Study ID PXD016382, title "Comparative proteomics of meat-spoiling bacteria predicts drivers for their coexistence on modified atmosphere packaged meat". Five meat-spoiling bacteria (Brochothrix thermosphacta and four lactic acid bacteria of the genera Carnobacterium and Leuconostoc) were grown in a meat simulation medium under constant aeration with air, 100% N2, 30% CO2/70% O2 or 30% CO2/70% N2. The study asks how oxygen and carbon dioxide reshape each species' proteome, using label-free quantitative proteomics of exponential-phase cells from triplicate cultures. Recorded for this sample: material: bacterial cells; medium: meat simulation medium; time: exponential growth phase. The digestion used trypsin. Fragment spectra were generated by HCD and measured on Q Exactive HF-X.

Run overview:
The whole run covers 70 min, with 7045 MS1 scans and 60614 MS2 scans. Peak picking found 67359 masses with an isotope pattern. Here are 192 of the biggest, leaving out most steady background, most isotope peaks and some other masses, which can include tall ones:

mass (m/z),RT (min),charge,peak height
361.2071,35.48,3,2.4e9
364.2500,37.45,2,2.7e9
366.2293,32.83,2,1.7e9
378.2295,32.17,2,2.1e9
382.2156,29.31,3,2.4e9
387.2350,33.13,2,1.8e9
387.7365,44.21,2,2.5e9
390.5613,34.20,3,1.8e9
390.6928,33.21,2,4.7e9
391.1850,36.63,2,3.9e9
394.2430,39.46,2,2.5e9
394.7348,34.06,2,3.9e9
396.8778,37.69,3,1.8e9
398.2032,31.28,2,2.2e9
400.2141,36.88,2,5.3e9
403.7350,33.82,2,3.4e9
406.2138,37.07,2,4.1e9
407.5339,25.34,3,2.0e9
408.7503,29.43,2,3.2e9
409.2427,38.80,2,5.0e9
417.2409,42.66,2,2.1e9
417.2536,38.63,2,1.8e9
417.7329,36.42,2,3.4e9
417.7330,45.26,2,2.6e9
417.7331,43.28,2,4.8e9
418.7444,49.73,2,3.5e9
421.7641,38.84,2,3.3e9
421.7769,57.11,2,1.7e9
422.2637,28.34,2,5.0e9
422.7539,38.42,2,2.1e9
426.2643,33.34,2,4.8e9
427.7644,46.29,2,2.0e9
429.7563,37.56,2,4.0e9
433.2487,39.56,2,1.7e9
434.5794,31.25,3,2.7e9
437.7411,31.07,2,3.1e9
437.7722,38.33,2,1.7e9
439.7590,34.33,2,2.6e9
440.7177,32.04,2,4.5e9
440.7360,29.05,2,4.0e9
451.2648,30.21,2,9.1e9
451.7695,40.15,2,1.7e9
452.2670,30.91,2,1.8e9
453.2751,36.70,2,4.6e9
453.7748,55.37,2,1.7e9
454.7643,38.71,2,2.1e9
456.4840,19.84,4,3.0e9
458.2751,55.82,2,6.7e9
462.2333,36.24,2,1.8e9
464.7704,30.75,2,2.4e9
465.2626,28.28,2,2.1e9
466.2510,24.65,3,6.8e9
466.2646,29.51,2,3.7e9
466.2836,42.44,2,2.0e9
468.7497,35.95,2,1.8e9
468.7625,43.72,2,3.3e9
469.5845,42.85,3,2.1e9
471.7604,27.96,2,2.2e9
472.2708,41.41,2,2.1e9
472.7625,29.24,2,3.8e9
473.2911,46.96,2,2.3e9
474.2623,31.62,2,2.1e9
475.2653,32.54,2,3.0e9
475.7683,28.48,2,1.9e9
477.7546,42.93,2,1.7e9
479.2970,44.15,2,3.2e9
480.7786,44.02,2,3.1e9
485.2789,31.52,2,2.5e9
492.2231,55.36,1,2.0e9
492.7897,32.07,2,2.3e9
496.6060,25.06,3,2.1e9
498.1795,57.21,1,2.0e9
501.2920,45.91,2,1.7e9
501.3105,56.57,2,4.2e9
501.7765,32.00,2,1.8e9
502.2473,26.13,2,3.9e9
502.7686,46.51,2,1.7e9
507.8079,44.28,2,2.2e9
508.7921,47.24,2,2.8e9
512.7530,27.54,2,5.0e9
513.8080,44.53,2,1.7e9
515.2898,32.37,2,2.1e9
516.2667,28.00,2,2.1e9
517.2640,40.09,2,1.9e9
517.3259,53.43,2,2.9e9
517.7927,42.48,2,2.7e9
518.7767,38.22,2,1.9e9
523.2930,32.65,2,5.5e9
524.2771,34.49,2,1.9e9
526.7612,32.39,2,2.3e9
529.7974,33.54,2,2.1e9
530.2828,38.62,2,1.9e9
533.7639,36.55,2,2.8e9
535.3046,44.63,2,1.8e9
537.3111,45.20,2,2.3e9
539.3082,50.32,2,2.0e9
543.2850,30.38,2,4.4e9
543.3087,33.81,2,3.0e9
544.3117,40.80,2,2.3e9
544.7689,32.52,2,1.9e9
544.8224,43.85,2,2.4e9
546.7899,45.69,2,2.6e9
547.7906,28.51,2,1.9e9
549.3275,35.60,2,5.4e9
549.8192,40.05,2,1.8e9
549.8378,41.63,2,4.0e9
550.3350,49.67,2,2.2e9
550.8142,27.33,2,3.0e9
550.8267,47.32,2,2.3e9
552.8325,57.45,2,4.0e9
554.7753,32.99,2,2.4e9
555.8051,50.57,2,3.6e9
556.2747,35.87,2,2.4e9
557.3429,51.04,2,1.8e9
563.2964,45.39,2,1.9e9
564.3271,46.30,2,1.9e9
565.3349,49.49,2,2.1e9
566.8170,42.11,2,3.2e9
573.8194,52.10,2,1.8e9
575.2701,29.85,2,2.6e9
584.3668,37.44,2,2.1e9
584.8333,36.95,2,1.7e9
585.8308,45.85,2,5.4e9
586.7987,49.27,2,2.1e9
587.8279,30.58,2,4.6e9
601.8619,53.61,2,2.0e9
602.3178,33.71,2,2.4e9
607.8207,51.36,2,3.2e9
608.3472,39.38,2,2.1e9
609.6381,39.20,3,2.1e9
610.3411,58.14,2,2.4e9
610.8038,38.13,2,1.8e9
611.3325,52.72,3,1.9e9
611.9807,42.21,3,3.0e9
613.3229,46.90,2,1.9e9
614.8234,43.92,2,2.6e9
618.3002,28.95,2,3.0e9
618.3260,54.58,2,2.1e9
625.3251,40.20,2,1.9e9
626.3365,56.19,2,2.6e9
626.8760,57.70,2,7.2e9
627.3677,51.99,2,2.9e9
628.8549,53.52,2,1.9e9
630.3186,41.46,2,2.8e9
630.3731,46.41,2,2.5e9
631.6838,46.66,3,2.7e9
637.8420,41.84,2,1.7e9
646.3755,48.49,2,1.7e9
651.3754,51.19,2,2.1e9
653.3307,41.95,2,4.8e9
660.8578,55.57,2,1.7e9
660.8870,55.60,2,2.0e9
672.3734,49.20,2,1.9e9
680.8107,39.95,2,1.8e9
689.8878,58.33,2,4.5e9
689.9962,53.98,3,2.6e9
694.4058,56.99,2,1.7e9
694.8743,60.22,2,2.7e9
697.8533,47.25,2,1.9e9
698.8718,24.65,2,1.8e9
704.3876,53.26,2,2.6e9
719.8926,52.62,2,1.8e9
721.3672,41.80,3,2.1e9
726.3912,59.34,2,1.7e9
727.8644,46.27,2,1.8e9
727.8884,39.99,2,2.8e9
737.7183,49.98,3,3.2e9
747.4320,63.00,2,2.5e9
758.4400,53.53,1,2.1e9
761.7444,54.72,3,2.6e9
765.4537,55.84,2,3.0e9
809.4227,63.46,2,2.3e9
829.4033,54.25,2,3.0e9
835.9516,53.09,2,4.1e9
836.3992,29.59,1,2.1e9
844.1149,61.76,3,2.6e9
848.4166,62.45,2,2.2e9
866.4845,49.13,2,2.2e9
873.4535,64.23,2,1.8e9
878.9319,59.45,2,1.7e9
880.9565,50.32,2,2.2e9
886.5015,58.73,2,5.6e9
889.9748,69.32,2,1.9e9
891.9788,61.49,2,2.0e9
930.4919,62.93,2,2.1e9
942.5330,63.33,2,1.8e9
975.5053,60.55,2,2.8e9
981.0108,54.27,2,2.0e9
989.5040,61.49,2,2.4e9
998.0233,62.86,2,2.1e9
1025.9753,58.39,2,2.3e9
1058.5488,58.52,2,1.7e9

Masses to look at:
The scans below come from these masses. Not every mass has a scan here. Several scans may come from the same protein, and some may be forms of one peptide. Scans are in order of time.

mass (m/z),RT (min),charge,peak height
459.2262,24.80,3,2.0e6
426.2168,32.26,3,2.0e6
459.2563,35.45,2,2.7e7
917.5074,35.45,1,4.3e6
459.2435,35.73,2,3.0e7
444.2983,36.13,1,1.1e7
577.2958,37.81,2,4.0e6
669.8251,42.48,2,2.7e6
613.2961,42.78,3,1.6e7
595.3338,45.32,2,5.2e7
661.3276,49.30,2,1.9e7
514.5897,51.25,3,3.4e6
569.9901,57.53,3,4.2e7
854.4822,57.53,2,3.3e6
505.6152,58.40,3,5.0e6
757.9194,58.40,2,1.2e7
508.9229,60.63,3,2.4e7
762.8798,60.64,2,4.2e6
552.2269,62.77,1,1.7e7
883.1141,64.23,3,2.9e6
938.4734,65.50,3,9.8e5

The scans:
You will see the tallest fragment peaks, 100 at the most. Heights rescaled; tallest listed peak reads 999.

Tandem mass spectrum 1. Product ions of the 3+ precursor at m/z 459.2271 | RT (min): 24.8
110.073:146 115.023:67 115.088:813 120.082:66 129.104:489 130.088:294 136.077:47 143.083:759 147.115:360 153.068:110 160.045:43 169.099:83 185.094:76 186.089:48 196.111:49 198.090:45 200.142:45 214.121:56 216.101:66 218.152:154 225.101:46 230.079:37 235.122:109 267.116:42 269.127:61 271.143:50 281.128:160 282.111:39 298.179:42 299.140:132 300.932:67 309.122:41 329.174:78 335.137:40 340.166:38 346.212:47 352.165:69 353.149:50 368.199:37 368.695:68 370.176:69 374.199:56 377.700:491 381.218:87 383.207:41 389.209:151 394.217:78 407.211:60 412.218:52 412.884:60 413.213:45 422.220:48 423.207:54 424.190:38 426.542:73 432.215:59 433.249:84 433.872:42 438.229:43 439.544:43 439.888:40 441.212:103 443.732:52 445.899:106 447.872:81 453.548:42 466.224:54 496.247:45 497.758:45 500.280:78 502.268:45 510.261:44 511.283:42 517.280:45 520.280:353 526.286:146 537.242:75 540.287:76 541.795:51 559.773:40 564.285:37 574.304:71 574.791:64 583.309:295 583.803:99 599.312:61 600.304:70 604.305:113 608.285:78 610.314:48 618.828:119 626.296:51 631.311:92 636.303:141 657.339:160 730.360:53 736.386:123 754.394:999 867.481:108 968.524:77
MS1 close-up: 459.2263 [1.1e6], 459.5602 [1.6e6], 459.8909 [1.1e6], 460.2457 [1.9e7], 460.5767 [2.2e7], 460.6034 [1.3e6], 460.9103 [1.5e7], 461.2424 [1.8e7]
Fragment assignments: 110.073 -> H immonium, 129.104 -> y_1-H2O, 130.088 -> y_1-NH3, 136.077 -> Y immonium, 147.115 -> y_1, 200.142 -> y_2-H2O, 218.152 -> y_2, 230.079 -> b_2, 381.218 -> y_3, 443.732 -> y_7 2+, 453.548 -> parent-NH3 3+, 496.247 -> y_4, 500.280 -> y_8 2+, 599.312 -> y_10-CH4SO 2+, 631.311 -> y_10 2+, 730.360 -> y_6
Proposed sequence: NDM[Oxidation]LRPHDYAK (fairly confident, 90%)
Source protein: ATP-dependent DNA helicase (pcrA, A0A9Q3XTY1)

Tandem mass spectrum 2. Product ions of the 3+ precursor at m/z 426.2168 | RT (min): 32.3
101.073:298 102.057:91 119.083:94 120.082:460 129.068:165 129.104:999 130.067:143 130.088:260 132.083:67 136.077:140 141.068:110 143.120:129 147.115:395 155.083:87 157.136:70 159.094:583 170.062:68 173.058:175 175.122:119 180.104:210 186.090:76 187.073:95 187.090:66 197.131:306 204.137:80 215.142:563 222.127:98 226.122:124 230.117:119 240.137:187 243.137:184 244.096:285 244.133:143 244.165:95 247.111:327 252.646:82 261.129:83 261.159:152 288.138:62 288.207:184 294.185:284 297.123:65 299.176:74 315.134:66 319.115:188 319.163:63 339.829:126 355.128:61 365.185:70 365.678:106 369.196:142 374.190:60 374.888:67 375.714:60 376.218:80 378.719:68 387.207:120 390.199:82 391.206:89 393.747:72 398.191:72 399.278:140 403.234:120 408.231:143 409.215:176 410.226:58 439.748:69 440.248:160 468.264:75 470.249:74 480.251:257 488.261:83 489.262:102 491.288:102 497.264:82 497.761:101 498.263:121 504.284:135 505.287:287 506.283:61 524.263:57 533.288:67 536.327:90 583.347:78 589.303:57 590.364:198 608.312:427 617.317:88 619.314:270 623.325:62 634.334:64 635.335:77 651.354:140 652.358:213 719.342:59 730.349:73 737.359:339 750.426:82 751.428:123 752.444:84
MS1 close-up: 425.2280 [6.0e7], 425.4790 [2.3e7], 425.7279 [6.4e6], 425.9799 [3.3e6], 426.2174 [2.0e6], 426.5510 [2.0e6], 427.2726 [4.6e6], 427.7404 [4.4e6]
Fragment assignments: 101.073 -> Q immonium, 102.057 -> a_1, 129.104 -> y_1-H2O, 130.088 -> y_1-NH3, 147.115 -> y_1, 159.094 -> W immonium, 215.142 -> a_2, 243.137 -> b_2, 244.133 -> y_2-H2O, 252.646 -> y_5 2+, 319.163 -> y_3, 365.185 -> y_7-H2O 2+, 365.678 -> y_7-NH3 2+, 374.190 -> y_7 2+, 504.284 -> y_5, 619.314 -> y_6, 730.349 -> y_7-NH3
Proposed sequence: ELWTQN[Deamidated]GKGDK (confident, 99%)
Source protein: ATP-dependent DNA helicase (pcrA, A0A9Q3XTY1)

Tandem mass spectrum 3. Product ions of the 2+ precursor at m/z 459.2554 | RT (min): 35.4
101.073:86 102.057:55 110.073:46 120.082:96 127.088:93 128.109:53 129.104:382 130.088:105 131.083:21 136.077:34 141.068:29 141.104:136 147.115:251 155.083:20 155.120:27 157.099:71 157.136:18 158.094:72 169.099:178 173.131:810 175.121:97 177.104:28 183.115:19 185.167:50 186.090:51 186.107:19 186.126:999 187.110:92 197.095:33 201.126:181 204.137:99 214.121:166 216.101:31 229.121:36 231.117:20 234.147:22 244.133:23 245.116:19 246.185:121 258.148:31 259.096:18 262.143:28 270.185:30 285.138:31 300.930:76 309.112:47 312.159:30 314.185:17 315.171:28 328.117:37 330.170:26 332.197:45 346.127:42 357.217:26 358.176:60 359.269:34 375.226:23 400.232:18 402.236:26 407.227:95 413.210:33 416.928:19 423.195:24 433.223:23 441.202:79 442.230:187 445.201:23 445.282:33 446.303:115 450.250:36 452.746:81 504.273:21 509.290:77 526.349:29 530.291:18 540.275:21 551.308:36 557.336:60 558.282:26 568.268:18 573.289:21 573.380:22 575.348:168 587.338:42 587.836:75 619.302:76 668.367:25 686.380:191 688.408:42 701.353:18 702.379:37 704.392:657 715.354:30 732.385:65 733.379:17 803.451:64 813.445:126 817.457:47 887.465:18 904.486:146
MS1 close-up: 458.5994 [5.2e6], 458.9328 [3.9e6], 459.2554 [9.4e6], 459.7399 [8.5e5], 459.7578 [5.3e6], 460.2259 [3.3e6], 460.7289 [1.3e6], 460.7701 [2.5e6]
Fragment assignments: 102.057 -> E immonium, 129.104 -> y_1-H2O, 130.088 -> y_1-NH3, 147.115 -> y_1, 186.126 -> a_2, 197.095 -> b_2-NH3, 214.121 -> b_2, 246.185 -> y_2, 312.159 -> internal ESL-H2O, 315.171 -> a_3, 328.117 -> internal EES-H2O, 330.170 -> internal ESL, 346.127 -> internal EES, 359.269 -> y_3, 402.236 -> y_7 2+, 445.201 -> internal VEES, 446.303 -> y_4, 450.250 -> parent-H2O 2+, 557.336 -> y_5-H2O, 575.348 -> y_5, 686.380 -> y_6-H2O, 704.392 -> y_6
Proposed sequence: NVEESLVK (confident, 99%)
Source protein: ATP-dependent DNA helicase (pcrA, A0A9Q3XTY1)
Likely interfering peptide: TVGVISEDKIQGK [z=3] - 201.126 -> b_2, 204.137 -> y_2, 258.148 -> b_3, 332.197 -> y_3, 357.217 -> b_4, 445.282 -> y_4, 573.380 -> y_5, 688.408 -> y_6, 817.457 -> y_7, 904.486 -> y_8

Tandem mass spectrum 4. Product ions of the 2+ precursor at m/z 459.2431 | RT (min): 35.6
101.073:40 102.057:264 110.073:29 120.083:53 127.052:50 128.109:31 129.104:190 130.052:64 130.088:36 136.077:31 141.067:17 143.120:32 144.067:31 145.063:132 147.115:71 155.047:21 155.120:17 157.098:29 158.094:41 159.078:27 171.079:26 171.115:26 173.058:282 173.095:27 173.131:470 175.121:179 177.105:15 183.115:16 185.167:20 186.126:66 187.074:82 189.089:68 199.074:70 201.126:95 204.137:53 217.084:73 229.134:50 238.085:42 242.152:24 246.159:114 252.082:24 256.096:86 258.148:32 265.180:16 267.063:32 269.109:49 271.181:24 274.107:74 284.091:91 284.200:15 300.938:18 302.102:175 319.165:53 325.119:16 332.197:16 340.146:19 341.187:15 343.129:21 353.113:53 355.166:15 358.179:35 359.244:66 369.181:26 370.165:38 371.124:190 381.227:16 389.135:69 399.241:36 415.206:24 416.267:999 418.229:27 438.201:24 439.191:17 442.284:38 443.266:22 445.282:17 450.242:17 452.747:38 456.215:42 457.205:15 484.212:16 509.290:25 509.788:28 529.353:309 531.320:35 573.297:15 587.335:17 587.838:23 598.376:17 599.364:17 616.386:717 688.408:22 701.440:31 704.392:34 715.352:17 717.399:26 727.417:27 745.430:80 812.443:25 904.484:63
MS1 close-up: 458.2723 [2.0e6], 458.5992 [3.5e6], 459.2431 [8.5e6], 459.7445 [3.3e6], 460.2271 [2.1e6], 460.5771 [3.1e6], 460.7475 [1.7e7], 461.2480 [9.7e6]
Fragment assignments: 102.057 -> E immonium, 143.120 -> internal IG-CO, 145.063 -> a_2, 155.047 -> b_2-H2O, 158.094 -> y_1-NH3, 159.078 -> internal GE-CO, 171.115 -> internal IG, 173.058 -> b_2, 175.121 -> y_1, 187.074 -> internal GE, 189.089 -> internal ES-CO, 199.074 -> internal ES-H2O, 217.084 -> internal ES, 229.134 -> y_2-NH3, 242.152 -> internal GLA, 246.159 -> y_2, 265.180 -> y_5 2+, 274.107 -> a_3, 284.091 -> b_3-H2O, 284.200 -> internal IGL, 302.102 -> b_3, 359.244 -> y_3, 371.124 -> b_4-H2O, 389.135 -> b_4, 399.241 -> y_4-NH3, 416.267 -> y_4, 450.242 -> parent-H2O 2+, 484.212 -> b_5-H2O, 529.353 -> y_5, 598.376 -> y_6-H2O, 599.364 -> y_6-NH3, 616.386 -> y_6, 727.417 -> y_7-H2O, 745.430 -> y_7
Proposed sequence: DGESIGLAR (confident, 99%)
Source protein: ATP-dependent DNA helicase (pcrA, A0A9Q3XTY1)
Likely interfering peptide: TVGVISEDKIQGK [z=3] - 147.115 -> y_1, 201.126 -> b_2, 204.137 -> y_2, 258.148 -> b_3, 332.197 -> y_3, 445.282 -> y_4, 688.408 -> y_6, 904.484 -> y_8

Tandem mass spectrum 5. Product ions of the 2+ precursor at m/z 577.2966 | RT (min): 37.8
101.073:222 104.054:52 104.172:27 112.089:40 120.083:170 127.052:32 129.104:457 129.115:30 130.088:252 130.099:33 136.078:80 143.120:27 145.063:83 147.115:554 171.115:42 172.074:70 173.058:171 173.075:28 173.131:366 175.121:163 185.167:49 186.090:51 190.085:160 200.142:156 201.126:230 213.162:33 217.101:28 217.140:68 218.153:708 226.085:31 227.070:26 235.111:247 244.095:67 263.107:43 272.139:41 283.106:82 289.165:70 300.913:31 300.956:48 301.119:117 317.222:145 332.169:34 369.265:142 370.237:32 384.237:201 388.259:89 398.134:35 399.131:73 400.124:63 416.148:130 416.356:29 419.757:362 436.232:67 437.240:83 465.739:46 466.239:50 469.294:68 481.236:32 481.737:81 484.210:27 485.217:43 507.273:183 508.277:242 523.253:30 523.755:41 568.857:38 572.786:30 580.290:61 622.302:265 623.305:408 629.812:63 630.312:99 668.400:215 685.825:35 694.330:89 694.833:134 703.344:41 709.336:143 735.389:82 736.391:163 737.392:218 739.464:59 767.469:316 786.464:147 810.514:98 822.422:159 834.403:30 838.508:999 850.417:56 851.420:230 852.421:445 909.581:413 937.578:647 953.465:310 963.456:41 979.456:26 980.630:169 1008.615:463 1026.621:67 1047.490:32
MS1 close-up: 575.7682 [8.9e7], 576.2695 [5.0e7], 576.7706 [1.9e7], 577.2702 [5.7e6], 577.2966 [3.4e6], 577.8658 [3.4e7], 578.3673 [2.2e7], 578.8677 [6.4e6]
Fragment assignments: 101.073 -> Q immonium, 104.054 -> M immonium, 112.089 -> R-NH3 immonium, 129.115 -> R immonium, 136.078 -> Y immonium, 173.131 -> a_2, 175.121 -> y_1, 201.126 -> b_2, 332.169 -> b_3, 580.290 -> y_4, 709.336 -> y_5, 822.422 -> y_6, 953.465 -> y_7
Proposed sequence: TVMLEQNYR (leaning, 65%)
Source protein: ATP-dependent DNA helicase (pcrA, A0A9Q3XTY1), if the peptide is right

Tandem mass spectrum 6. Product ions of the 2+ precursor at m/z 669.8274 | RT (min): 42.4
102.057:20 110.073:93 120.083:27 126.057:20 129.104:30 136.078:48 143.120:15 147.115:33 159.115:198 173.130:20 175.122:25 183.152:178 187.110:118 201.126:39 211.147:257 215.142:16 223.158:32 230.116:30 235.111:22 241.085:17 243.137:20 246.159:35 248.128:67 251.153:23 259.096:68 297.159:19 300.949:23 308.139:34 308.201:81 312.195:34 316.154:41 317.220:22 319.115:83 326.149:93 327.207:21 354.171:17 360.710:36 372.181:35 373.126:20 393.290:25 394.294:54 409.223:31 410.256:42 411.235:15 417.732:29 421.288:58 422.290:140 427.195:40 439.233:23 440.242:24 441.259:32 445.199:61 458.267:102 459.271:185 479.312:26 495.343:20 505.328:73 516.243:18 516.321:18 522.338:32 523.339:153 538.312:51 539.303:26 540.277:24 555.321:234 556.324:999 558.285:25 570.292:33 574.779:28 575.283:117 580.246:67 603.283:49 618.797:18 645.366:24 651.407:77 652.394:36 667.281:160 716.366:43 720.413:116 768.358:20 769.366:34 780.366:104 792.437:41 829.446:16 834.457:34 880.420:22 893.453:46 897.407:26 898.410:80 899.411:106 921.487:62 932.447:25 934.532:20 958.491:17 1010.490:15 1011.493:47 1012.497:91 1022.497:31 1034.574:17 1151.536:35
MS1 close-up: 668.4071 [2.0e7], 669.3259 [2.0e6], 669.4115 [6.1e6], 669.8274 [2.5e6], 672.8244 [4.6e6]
Fragment assignments: 102.057 -> E immonium, 129.104 -> y_1-H2O, 147.115 -> y_1, 159.115 -> a_2, 187.110 -> b_2, 316.154 -> b_3, 445.199 -> b_4, 540.277 -> b_5-H2O, 558.285 -> b_5, 580.246 -> y_5, 603.283 -> y_6-CH4SO, 667.281 -> y_6, 716.366 -> y_7-CH4SO, 780.366 -> y_7, 893.453 -> y_8, 958.491 -> y_9-CH4SO, 1022.497 -> y_9, 1151.536 -> y_10
Proposed sequence: SVEELISGM[Oxidation]NDK at M+1 (fairly confident, 90%)
Source protein: ATP-dependent DNA helicase (pcrA, A0A9Q3XTY1)

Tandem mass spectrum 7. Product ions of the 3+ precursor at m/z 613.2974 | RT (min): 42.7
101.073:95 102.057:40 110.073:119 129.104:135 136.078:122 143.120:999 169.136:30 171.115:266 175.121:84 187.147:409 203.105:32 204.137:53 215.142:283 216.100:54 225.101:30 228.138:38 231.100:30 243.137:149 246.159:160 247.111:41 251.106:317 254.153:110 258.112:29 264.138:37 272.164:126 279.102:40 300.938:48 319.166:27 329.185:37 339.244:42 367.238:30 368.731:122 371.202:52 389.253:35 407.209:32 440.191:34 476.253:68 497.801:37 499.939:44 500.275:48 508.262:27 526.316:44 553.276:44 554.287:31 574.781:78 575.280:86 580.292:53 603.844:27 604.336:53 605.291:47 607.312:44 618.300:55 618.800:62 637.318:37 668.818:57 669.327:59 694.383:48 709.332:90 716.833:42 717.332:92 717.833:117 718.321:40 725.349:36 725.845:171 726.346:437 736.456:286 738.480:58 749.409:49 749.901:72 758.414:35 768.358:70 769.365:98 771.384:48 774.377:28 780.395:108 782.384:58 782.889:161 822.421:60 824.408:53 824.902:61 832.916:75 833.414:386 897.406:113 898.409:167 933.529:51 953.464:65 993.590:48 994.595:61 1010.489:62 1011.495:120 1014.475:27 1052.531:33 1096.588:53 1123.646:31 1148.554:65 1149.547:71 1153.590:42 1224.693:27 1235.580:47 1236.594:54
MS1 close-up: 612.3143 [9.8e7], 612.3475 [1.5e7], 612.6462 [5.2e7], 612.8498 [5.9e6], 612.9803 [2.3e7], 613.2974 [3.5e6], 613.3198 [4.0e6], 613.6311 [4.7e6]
Fragment assignments: 101.073 -> Q immonium, 102.057 -> E immonium, 110.073 -> H immonium, 136.078 -> Y immonium, 175.121 -> y_1, 251.106 -> a_2, 279.102 -> b_2, 580.292 -> y_4, 637.318 -> y_10-NH3 2+, 709.332 -> y_5, 771.384 -> y_13-H2O 2+, 780.395 -> y_13 2+, 822.421 -> y_6, 953.464 -> y_7, 1052.531 -> y_8, 1153.590 -> y_9
Proposed sequence: DYPTAHTVMLEQNYR (fairly confident, 90%)
Source protein: ATP-dependent DNA helicase (pcrA, A0A9Q3XTY1)
Likely interfering peptide: GITINTSHIEYETEAR [z=3] - 171.115 -> b_2, 246.159 -> y_2, 272.164 -> b_3, 476.253 -> y_4, 768.358 -> y_6, 897.406 -> y_7, 1010.489 -> y_8

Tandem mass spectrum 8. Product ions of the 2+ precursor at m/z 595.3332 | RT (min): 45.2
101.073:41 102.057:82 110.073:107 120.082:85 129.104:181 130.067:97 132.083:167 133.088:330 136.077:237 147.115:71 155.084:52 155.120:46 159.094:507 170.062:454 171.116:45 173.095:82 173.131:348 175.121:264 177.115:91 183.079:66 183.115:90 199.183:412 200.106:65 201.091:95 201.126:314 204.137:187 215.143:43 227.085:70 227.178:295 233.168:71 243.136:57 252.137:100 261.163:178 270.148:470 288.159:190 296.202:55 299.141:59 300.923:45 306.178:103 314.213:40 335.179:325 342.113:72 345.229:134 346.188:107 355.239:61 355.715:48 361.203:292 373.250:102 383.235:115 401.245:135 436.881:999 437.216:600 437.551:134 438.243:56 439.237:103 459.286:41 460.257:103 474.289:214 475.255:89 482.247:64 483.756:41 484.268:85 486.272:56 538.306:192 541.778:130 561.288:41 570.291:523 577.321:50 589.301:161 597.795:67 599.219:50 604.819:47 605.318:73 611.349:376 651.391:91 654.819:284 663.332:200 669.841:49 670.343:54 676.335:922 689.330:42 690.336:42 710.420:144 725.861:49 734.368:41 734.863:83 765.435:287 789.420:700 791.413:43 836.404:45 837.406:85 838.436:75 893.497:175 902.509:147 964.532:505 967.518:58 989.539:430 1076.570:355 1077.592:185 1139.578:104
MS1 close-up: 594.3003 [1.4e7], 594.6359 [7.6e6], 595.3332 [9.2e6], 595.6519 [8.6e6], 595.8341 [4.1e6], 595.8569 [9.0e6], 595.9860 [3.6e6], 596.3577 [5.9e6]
Fragment assignments: 102.057 -> E immonium, 173.131 -> a_2, 175.121 -> y_1, 183.115 -> b_2-H2O, 201.126 -> b_2, 270.148 -> b_3-H2O, 288.159 -> b_3, 296.202 -> internal SLL-H2O, 314.213 -> internal SLL, 345.229 -> y_3, 373.250 -> a_4, 383.235 -> b_4-H2O, 401.245 -> b_4, 460.257 -> y_4, 486.272 -> y_9-H2O 2+, 589.301 -> y_5, 676.335 -> y_6, 789.420 -> y_7, 902.509 -> y_8, 989.539 -> y_9, 1076.570 -> y_10
Proposed sequence: ISSLLSEDVAR (confident, 99%)
Source protein: ATP-dependent DNA helicase (pcrA, A0A9Q3XTY1)
Likely interfering peptide: ILAQNIVTYR [z=2] - 227.178 -> b_2, 439.237 -> y_3, 538.306 -> y_4, 651.391 -> y_5, 765.435 -> y_6, 893.497 -> y_7, 964.532 -> y_8

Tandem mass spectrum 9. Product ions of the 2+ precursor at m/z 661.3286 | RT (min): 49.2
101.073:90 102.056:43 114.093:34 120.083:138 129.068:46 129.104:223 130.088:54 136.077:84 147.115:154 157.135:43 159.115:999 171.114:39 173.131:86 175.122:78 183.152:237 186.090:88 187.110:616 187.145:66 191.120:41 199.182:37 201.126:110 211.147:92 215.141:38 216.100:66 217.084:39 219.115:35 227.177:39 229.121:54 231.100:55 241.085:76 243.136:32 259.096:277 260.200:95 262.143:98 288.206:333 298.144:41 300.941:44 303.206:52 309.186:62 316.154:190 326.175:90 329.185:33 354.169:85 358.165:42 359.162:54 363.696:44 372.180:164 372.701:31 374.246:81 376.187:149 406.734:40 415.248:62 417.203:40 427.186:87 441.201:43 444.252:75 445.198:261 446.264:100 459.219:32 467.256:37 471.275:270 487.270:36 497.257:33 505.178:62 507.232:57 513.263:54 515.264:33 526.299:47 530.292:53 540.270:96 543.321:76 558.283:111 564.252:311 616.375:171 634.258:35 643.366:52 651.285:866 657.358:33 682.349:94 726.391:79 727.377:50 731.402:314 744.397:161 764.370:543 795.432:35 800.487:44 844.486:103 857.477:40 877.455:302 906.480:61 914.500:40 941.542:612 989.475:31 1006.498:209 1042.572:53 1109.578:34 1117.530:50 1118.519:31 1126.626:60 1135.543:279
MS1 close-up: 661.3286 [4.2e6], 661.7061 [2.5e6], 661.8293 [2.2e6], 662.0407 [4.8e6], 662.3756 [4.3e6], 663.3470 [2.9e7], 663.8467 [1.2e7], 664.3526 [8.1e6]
Fragment assignments: 102.056 -> E immonium, 129.104 -> y_1-H2O, 130.088 -> y_1-NH3, 147.115 -> y_1, 159.115 -> a_2, 173.131 -> internal IS-CO, 187.110 -> b_2, 199.182 -> internal LI-CO, 201.126 -> internal IS, 215.141 -> internal EL-CO, 227.177 -> internal LI, 229.121 -> internal VE, 231.100 -> internal EE-CO, 241.085 -> internal EE-H2O, 243.136 -> internal EL, 259.096 -> internal EE, 262.143 -> y_2, 298.144 -> b_3-H2O, 316.154 -> b_3, 354.169 -> internal EEL-H2O, 358.165 -> internal VEE, 359.162 -> y_3-NH3, 372.180 -> internal EEL, 376.187 -> y_3, 417.203 -> a_4, 427.186 -> b_4-H2O, 445.198 -> b_4, 507.232 -> y_4, 530.292 -> a_5, 540.270 -> b_5-H2O, 558.283 -> b_5, 564.252 -> y_5, 634.258 -> y_6-NH3, 651.285 -> y_6, 764.370 -> y_7, 877.455 -> y_8, 989.475 -> y_9-NH3, 1006.498 -> y_9, 1117.530 -> y_10-H2O, 1118.519 -> y_10-NH3, 1135.543 -> y_10
Proposed sequence: SVEELISGMNDK (confident, 99%)
Source protein: ATP-dependent DNA helicase (pcrA, A0A9Q3XTY1)

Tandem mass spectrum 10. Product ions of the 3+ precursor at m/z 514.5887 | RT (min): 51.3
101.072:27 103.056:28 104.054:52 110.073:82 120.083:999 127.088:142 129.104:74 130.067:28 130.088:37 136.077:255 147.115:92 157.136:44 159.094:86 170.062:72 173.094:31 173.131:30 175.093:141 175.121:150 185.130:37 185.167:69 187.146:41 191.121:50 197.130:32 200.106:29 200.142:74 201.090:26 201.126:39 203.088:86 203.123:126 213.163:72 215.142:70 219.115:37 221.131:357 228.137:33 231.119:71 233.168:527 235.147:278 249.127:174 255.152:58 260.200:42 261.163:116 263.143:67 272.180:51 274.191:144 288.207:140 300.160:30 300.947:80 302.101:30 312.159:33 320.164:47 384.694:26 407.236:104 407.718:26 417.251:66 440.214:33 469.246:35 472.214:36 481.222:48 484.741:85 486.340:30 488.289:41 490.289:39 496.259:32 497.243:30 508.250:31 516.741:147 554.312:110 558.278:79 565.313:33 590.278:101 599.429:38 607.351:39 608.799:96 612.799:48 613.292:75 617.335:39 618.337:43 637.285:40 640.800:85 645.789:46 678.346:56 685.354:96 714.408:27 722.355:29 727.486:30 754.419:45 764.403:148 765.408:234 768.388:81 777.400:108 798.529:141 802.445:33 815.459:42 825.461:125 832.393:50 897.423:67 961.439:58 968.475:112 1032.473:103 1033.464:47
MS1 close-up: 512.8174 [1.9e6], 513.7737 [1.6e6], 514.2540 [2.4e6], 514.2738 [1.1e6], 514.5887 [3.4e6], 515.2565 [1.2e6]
Fragment assignments: 104.054 -> M immonium, 110.073 -> H immonium, 120.083 -> F immonium, 175.121 -> y_1, 233.168 -> a_2, 261.163 -> b_2, 288.207 -> y_2, 320.164 -> internal TFA, 417.251 -> y_3, 472.214 -> y_7-H2O 2+, 481.222 -> y_7 2+, 484.741 -> y_8-CH4SO 2+, 508.250 -> parent-H2O 3+, 516.741 -> y_8 2+, 554.312 -> y_4, 558.278 -> y_9-CH4SO 2+, 590.278 -> y_9 2+, 608.799 -> y_10-CH4SO 2+, 640.800 -> y_10 2+, 685.354 -> y_5, 768.388 -> y_6-CH4SO, 832.393 -> y_6, 961.439 -> y_7, 968.475 -> y_8-CH4SO, 1032.473 -> y_8
Proposed sequence: FLTFAEM[Oxidation]MHELR at M+1 (fairly confident, 95%)
Source protein: ATP-dependent DNA helicase (pcrA, A0A9Q3XTY1)

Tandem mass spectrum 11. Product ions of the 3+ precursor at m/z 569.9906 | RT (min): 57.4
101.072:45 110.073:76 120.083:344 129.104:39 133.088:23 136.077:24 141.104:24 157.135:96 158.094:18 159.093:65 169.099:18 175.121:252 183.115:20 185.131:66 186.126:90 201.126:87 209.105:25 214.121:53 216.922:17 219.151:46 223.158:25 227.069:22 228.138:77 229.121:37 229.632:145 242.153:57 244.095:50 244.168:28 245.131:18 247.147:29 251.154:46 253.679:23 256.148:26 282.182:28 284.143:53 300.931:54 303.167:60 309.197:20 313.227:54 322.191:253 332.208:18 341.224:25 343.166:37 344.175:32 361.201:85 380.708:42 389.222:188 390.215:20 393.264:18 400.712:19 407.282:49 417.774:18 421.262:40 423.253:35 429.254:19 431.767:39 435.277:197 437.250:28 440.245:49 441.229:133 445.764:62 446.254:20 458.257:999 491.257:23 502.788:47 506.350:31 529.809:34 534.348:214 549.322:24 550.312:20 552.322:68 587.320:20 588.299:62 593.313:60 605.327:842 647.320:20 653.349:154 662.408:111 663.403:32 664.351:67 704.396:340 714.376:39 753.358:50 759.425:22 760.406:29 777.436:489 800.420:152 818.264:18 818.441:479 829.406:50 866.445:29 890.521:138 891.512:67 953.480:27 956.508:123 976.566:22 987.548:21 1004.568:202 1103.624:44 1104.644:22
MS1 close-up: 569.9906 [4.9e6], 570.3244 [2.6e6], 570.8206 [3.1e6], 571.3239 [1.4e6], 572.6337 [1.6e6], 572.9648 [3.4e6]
Fragment assignments: 101.072 -> Q immonium, 110.073 -> H immonium, 120.083 -> F immonium, 157.135 -> a_2, 158.094 -> y_1-NH3, 159.093 -> W immonium, 175.121 -> y_1, 185.131 -> b_2, 186.126 -> internal NV-CO, 201.126 -> internal DL-CO, 209.105 -> internal AH, 214.121 -> internal NV, 219.151 -> internal VF-CO, 223.158 -> internal HL-CO, 228.138 -> internal VQ, 229.121 -> internal DL, 229.632 -> y_3 2+, 244.095 -> internal QD, 245.131 -> internal FP, 247.147 -> internal VF, 251.154 -> internal HL, 256.148 -> internal PW-CO, 284.143 -> internal PW, 303.167 -> y_4 2+, 322.191 -> b_3, 341.224 -> internal LVQ, 343.166 -> internal VQD, 344.175 -> y_2-NH3, 361.201 -> y_2, 380.708 -> b_7-NH3 2+, 389.222 -> b_7 2+, 407.282 -> a_4, 421.262 -> internal AHLV, 435.277 -> b_4, 437.250 -> b_8-NH3 2+, 440.245 -> y_3-H2O, 441.229 -> y_3-NH3, 445.764 -> b_8 2+, 458.257 -> y_3, 502.788 -> b_9 2+, 506.350 -> a_5, 534.348 -> b_5, 552.322 -> b_10 2+, 587.320 -> y_4-H2O, 588.299 -> y_4-NH3, 605.327 -> y_4, 662.408 -> b_6, 704.396 -> y_5, 759.425 -> b_7-H2O, 760.406 -> b_7-NH3, 777.436 -> b_7, 818.441 -> y_6, 890.521 -> b_8, 976.566 -> a_9, 987.548 -> b_9-NH3, 1004.568 -> b_9
Proposed sequence: IAHLVQDLNVFPWR (confident, 99%)
Source protein: ATP-dependent DNA helicase (pcrA, A0A9Q3XTY1)

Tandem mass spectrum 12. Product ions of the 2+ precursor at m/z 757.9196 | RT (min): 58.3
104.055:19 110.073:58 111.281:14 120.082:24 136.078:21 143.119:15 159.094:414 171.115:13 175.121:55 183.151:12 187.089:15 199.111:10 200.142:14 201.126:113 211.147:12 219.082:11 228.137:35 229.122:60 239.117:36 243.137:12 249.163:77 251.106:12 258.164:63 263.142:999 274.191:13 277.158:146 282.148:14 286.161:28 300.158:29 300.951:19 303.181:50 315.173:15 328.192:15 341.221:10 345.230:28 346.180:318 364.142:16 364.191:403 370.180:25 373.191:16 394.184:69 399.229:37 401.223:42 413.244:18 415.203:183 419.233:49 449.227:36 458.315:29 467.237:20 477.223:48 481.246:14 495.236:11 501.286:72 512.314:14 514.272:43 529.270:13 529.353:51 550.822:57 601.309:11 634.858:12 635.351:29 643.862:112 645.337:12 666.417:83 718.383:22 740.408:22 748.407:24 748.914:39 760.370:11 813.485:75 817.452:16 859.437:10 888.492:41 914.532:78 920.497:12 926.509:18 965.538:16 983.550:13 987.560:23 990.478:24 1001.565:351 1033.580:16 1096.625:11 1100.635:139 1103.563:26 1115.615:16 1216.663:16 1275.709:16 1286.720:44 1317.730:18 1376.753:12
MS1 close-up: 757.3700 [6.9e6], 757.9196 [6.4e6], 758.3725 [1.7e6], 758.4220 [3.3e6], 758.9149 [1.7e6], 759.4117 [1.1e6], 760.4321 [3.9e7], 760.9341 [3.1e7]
Fragment assignments: 110.073 -> H immonium, 120.082 -> F immonium, 143.119 -> internal AV-CO, 159.094 -> W immonium, 171.115 -> internal AV, 175.121 -> y_1, 201.126 -> a_2, 229.122 -> b_2, 258.164 -> internal WV-CO, 274.191 -> y_2, 286.161 -> internal WV, 345.230 -> y_3, 373.191 -> internal WVS, 415.203 -> b_3, 458.315 -> y_4, 501.286 -> y_9 2+, 514.272 -> b_4, 529.270 -> b_9 2+, 529.353 -> y_5, 550.822 -> y_10 2+, 601.309 -> b_5, 634.858 -> y_11-H2O 2+, 635.351 -> y_11-NH3 2+, 643.862 -> y_11 2+, 666.417 -> y_6, 748.914 -> parent-H2O 2+, 813.485 -> y_7, 914.532 -> y_8, 983.550 -> y_9-H2O, 1001.565 -> y_9, 1100.635 -> y_10, 1286.720 -> y_11
Proposed sequence: DIWVSTFHALAVR (confident, 99%)
Source protein: ATP-dependent DNA helicase (pcrA, A0A9Q3XTY1)

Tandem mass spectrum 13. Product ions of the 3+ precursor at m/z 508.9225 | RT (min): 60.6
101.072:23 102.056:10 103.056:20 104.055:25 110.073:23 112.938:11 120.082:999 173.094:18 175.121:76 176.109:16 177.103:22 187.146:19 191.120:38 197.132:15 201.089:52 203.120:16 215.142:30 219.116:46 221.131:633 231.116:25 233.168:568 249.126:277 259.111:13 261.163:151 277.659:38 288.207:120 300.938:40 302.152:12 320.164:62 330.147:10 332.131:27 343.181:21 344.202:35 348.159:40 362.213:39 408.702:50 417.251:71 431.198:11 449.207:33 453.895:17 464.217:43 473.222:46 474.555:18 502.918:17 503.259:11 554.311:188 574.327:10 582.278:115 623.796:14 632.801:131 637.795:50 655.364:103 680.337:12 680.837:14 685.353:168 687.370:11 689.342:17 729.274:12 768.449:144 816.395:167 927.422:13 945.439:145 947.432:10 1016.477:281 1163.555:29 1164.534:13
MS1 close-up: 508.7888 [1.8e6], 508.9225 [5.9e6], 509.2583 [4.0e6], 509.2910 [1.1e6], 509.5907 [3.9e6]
Fragment assignments: 102.056 -> E immonium, 104.055 -> M immonium, 110.073 -> H immonium, 120.082 -> F immonium, 173.094 -> internal AE-CO, 175.121 -> y_1, 187.146 -> internal LT-CO, 191.120 -> internal FA-CO, 197.132 -> internal LT-H2O, 201.089 -> internal AE, 215.142 -> internal LT, 219.116 -> internal FA, 221.131 -> internal TF-CO, 231.116 -> internal TF-H2O, 233.168 -> a_2, 249.126 -> internal TF, 261.163 -> b_2, 277.659 -> y_4 2+, 288.207 -> y_2, 302.152 -> internal TFA-H2O, 320.164 -> internal TFA, 330.147 -> internal FAE-H2O, 332.131 -> internal AEM, 343.181 -> y_5 2+, 344.202 -> b_3-H2O, 348.159 -> internal FAE, 362.213 -> b_3, 408.702 -> y_6 2+, 417.251 -> y_3, 449.207 -> internal TFAE, 464.217 -> y_7-H2O 2+, 473.222 -> y_7 2+, 502.918 -> parent-H2O 3+, 554.311 -> y_4, 582.278 -> y_9 2+, 623.796 -> y_10-H2O 2+, 632.801 -> y_10 2+, 680.337 -> y_11-H2O 2+, 680.837 -> y_11-NH3 2+, 685.353 -> y_5, 689.342 -> y_11 2+, 816.395 -> y_6, 927.422 -> y_7-H2O, 945.439 -> y_7, 1016.477 -> y_8, 1163.555 -> y_9
Proposed sequence: FLTFAEMMHELR (confident, 99%)
Source protein: ATP-dependent DNA helicase (pcrA, A0A9Q3XTY1)

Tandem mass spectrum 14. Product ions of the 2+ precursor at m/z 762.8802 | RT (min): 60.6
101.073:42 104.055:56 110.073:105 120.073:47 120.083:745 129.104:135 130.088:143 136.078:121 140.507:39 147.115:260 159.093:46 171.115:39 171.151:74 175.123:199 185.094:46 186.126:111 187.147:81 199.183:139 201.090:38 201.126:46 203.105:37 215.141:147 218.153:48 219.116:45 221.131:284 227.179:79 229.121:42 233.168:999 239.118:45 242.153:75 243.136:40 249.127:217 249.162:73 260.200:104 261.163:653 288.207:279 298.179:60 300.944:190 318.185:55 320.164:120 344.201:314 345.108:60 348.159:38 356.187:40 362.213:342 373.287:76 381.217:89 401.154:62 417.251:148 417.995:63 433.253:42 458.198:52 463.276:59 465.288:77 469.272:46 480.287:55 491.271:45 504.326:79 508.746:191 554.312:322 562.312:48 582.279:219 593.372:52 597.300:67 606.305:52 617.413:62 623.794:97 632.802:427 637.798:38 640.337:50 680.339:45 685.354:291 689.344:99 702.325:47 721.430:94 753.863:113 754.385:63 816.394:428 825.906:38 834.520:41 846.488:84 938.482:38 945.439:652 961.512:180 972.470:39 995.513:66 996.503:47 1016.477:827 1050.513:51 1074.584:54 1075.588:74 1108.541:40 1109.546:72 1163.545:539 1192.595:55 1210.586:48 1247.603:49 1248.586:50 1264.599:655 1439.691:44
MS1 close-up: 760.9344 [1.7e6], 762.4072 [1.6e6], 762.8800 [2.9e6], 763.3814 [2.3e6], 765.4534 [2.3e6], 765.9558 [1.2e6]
The same neutral mass as scan 13, at another charge and at about the same time. The peaks in common include scan 13's y_5, y_6, y_7, y_8, y_9, y_9 2+, y_10 2+ and y_11 2+.
Fragment assignments: 104.055 -> M immonium, 110.073 -> H immonium, 120.083 -> F immonium, 175.123 -> y_1, 187.147 -> internal LT-CO, 201.090 -> internal AE, 215.141 -> internal LT, 219.116 -> internal FA, 221.131 -> internal TF-CO, 233.168 -> a_2, 243.136 -> internal EL, 249.127 -> internal TF, 261.163 -> b_2, 288.207 -> y_2, 320.164 -> internal TFA, 344.201 -> b_3-H2O, 348.159 -> internal FAE, 362.213 -> b_3, 417.251 -> y_3, 433.253 -> internal LTFA, 491.271 -> b_4-H2O, 508.746 -> y_8 2+, 554.312 -> y_4, 562.312 -> b_5-H2O, 582.279 -> y_9 2+, 623.794 -> y_10-H2O 2+, 632.802 -> y_10 2+, 680.339 -> y_11-H2O 2+, 685.354 -> y_5, 689.344 -> y_11 2+, 816.394 -> y_6, 945.439 -> y_7, 1016.477 -> y_8, 1163.545 -> y_9, 1264.599 -> y_10
Proposed sequence: FLTFAEMMHELR (confident, 99%)
Source protein: ATP-dependent DNA helicase (pcrA, A0A9Q3XTY1)

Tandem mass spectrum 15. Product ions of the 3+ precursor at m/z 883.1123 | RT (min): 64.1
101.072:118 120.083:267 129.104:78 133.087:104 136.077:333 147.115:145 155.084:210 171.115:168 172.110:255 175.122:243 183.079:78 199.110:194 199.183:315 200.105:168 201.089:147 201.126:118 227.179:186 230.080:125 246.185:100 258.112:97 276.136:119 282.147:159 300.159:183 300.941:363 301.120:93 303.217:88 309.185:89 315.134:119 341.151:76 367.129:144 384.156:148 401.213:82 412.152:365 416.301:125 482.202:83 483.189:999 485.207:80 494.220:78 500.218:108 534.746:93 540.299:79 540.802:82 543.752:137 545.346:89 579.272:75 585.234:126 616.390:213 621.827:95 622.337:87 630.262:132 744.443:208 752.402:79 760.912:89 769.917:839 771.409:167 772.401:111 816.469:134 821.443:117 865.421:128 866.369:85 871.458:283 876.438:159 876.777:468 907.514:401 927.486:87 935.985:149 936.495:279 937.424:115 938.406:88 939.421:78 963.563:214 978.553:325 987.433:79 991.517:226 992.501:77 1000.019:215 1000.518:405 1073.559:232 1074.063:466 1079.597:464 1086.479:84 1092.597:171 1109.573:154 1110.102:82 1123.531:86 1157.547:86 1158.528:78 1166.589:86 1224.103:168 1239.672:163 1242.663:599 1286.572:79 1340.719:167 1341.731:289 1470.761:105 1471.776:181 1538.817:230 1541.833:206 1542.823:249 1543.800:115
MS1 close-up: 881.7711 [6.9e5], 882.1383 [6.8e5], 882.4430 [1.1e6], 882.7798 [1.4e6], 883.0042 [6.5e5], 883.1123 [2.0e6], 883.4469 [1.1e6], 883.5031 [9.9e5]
Fragment assignments: 101.072 -> a_1, 120.083 -> F immonium, 136.077 -> Y immonium, 171.115 -> internal VA, 172.110 -> a_2, 175.122 -> y_1, 183.079 -> b_2-NH3, 200.105 -> b_2, 201.089 -> internal AE, 201.126 -> internal TV, 230.080 -> internal DN, 258.112 -> internal QE, 276.136 -> internal FQ, 282.147 -> internal VAE-H2O, 300.159 -> internal VAE, 301.120 -> internal ADN, 303.217 -> y_2, 315.134 -> b_3, 412.152 -> b_4-NH3, 416.301 -> y_3, 482.202 -> b_5-H2O, 483.189 -> b_5-NH3, 500.218 -> b_5, 540.299 -> y_9 2+, 540.802 -> y_9 2+ isotope, 545.346 -> y_4, 616.390 -> y_5, 621.827 -> y_10 2+, 630.262 -> b_6-NH3, 744.443 -> y_6, 771.409 -> y_13 2+, 871.458 -> y_15 2+, 876.438 -> parent-H2O 3+, 876.777 -> parent-NH3 3+, 907.514 -> y_7, 927.486 -> y_16-NH3 2+, 935.985 -> y_16 2+, 978.553 -> y_8, 987.433 -> b_9-H2O, 991.517 -> y_17-NH3 2+, 1000.019 -> y_17 2+, 1000.518 -> y_17 2+ isotope, 1073.559 -> y_18 2+, 1074.063 -> y_18 2+ isotope, 1079.597 -> y_9, 1086.479 -> b_10-H2O, 1157.547 -> b_11-H2O, 1158.528 -> b_11-NH3, 1242.663 -> y_10, 1286.572 -> b_12-H2O, 1341.731 -> y_11, 1470.761 -> y_12, 1471.776 -> y_12 isotope, 1541.833 -> y_13
Proposed sequence: QADNAFQETVAEVYTAYQAELKR at M+2 (fairly confident, 95%)
Source protein: ATP-dependent DNA helicase (pcrA, A0A9Q3XTY1)

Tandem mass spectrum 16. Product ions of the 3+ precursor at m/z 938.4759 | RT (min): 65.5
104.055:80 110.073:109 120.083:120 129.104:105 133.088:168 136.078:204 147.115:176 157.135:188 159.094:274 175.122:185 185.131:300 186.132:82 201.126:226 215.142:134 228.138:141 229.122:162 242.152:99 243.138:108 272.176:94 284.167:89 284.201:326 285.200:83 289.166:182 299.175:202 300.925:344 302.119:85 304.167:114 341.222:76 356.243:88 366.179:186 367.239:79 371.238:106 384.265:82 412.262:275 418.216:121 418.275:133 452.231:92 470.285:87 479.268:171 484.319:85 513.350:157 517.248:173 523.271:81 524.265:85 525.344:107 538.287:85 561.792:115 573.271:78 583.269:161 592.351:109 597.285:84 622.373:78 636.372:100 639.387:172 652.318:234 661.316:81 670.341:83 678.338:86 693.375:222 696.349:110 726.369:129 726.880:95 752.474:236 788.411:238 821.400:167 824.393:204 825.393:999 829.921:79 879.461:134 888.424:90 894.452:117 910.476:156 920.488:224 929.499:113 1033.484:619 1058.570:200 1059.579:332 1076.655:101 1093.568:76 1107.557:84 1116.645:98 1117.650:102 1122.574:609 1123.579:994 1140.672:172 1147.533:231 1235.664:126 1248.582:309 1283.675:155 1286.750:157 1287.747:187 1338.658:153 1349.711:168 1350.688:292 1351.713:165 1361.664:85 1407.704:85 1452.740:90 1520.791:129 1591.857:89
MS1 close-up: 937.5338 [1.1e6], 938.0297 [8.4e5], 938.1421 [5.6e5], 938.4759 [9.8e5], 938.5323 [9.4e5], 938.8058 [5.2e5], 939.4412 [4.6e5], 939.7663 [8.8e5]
Fragment assignments: 104.055 -> M immonium, 120.083 -> F immonium, 136.078 -> Y immonium, 175.122 -> y_1, 304.167 -> y_2, 371.238 -> b_3, 484.319 -> b_4, 517.248 -> y_9 2+, 538.287 -> b_9-H2O 2+, 661.316 -> b_11-NH3 2+, 726.369 -> b_12 2+, 821.400 -> y_7, 1033.484 -> y_9, 1093.568 -> b_9, 1147.533 -> y_10, 1248.582 -> y_11, 1338.658 -> b_11, 1361.664 -> y_12
Proposed sequence: KEILDIMSYMNLITNPDNNAAFER at M+1 (fairly confident, 90%)
Source protein: ATP-dependent DNA helicase (pcrA, A0A9Q3XTY1)

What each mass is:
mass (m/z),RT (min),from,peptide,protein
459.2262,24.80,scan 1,NDM[Oxidation]LRPHDYAK,pcrA
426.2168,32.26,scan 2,ELWTQN[Deamidated]GKGDK,pcrA
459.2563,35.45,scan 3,NVEESLVK,pcrA
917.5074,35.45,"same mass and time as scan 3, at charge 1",NVEESLVK,pcrA
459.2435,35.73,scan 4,DGESIGLAR,pcrA
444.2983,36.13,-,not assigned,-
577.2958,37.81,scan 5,TVMLEQNYR (uncertain),"pcrA, if the peptide is right"
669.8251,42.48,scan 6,SVEELISGM[Oxidation]NDK at M+1,pcrA
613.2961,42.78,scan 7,DYPTAHTVMLEQNYR,pcrA
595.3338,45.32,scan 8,ISSLLSEDVAR,pcrA
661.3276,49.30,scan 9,SVEELISGMNDK,pcrA
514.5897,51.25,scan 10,FLTFAEM[Oxidation]MHELR at M+1,pcrA
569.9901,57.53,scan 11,IAHLVQDLNVFPWR,pcrA
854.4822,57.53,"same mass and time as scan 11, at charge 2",IAHLVQDLNVFPWR,pcrA
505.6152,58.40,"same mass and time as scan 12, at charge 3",DIWVSTFHALAVR,pcrA
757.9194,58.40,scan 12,DIWVSTFHALAVR,pcrA
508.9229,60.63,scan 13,FLTFAEMMHELR,pcrA
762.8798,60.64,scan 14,FLTFAEMMHELR,pcrA
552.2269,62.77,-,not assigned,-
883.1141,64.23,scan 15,QADNAFQETVAEVYTAYQAELKR at M+2,pcrA
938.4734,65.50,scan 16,KEILDIMSYMNLITNPDNNAAFER at M+1,pcrA

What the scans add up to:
- Scans 1, 2, 3, 4, 6, 7, 8, 9, 10, 11, 12, 13, 14, 15 and 16: 12 peptides of ATP-dependent DNA helicase (pcrA, A0A9Q3XTY1). These scans cover residues 2-13, 43-56, 74-97, 102-110, 152-185, 272-286, 309-319, 365-372, 389-412 and 461-472 of its 747 residues. Scan 5 may belong here too.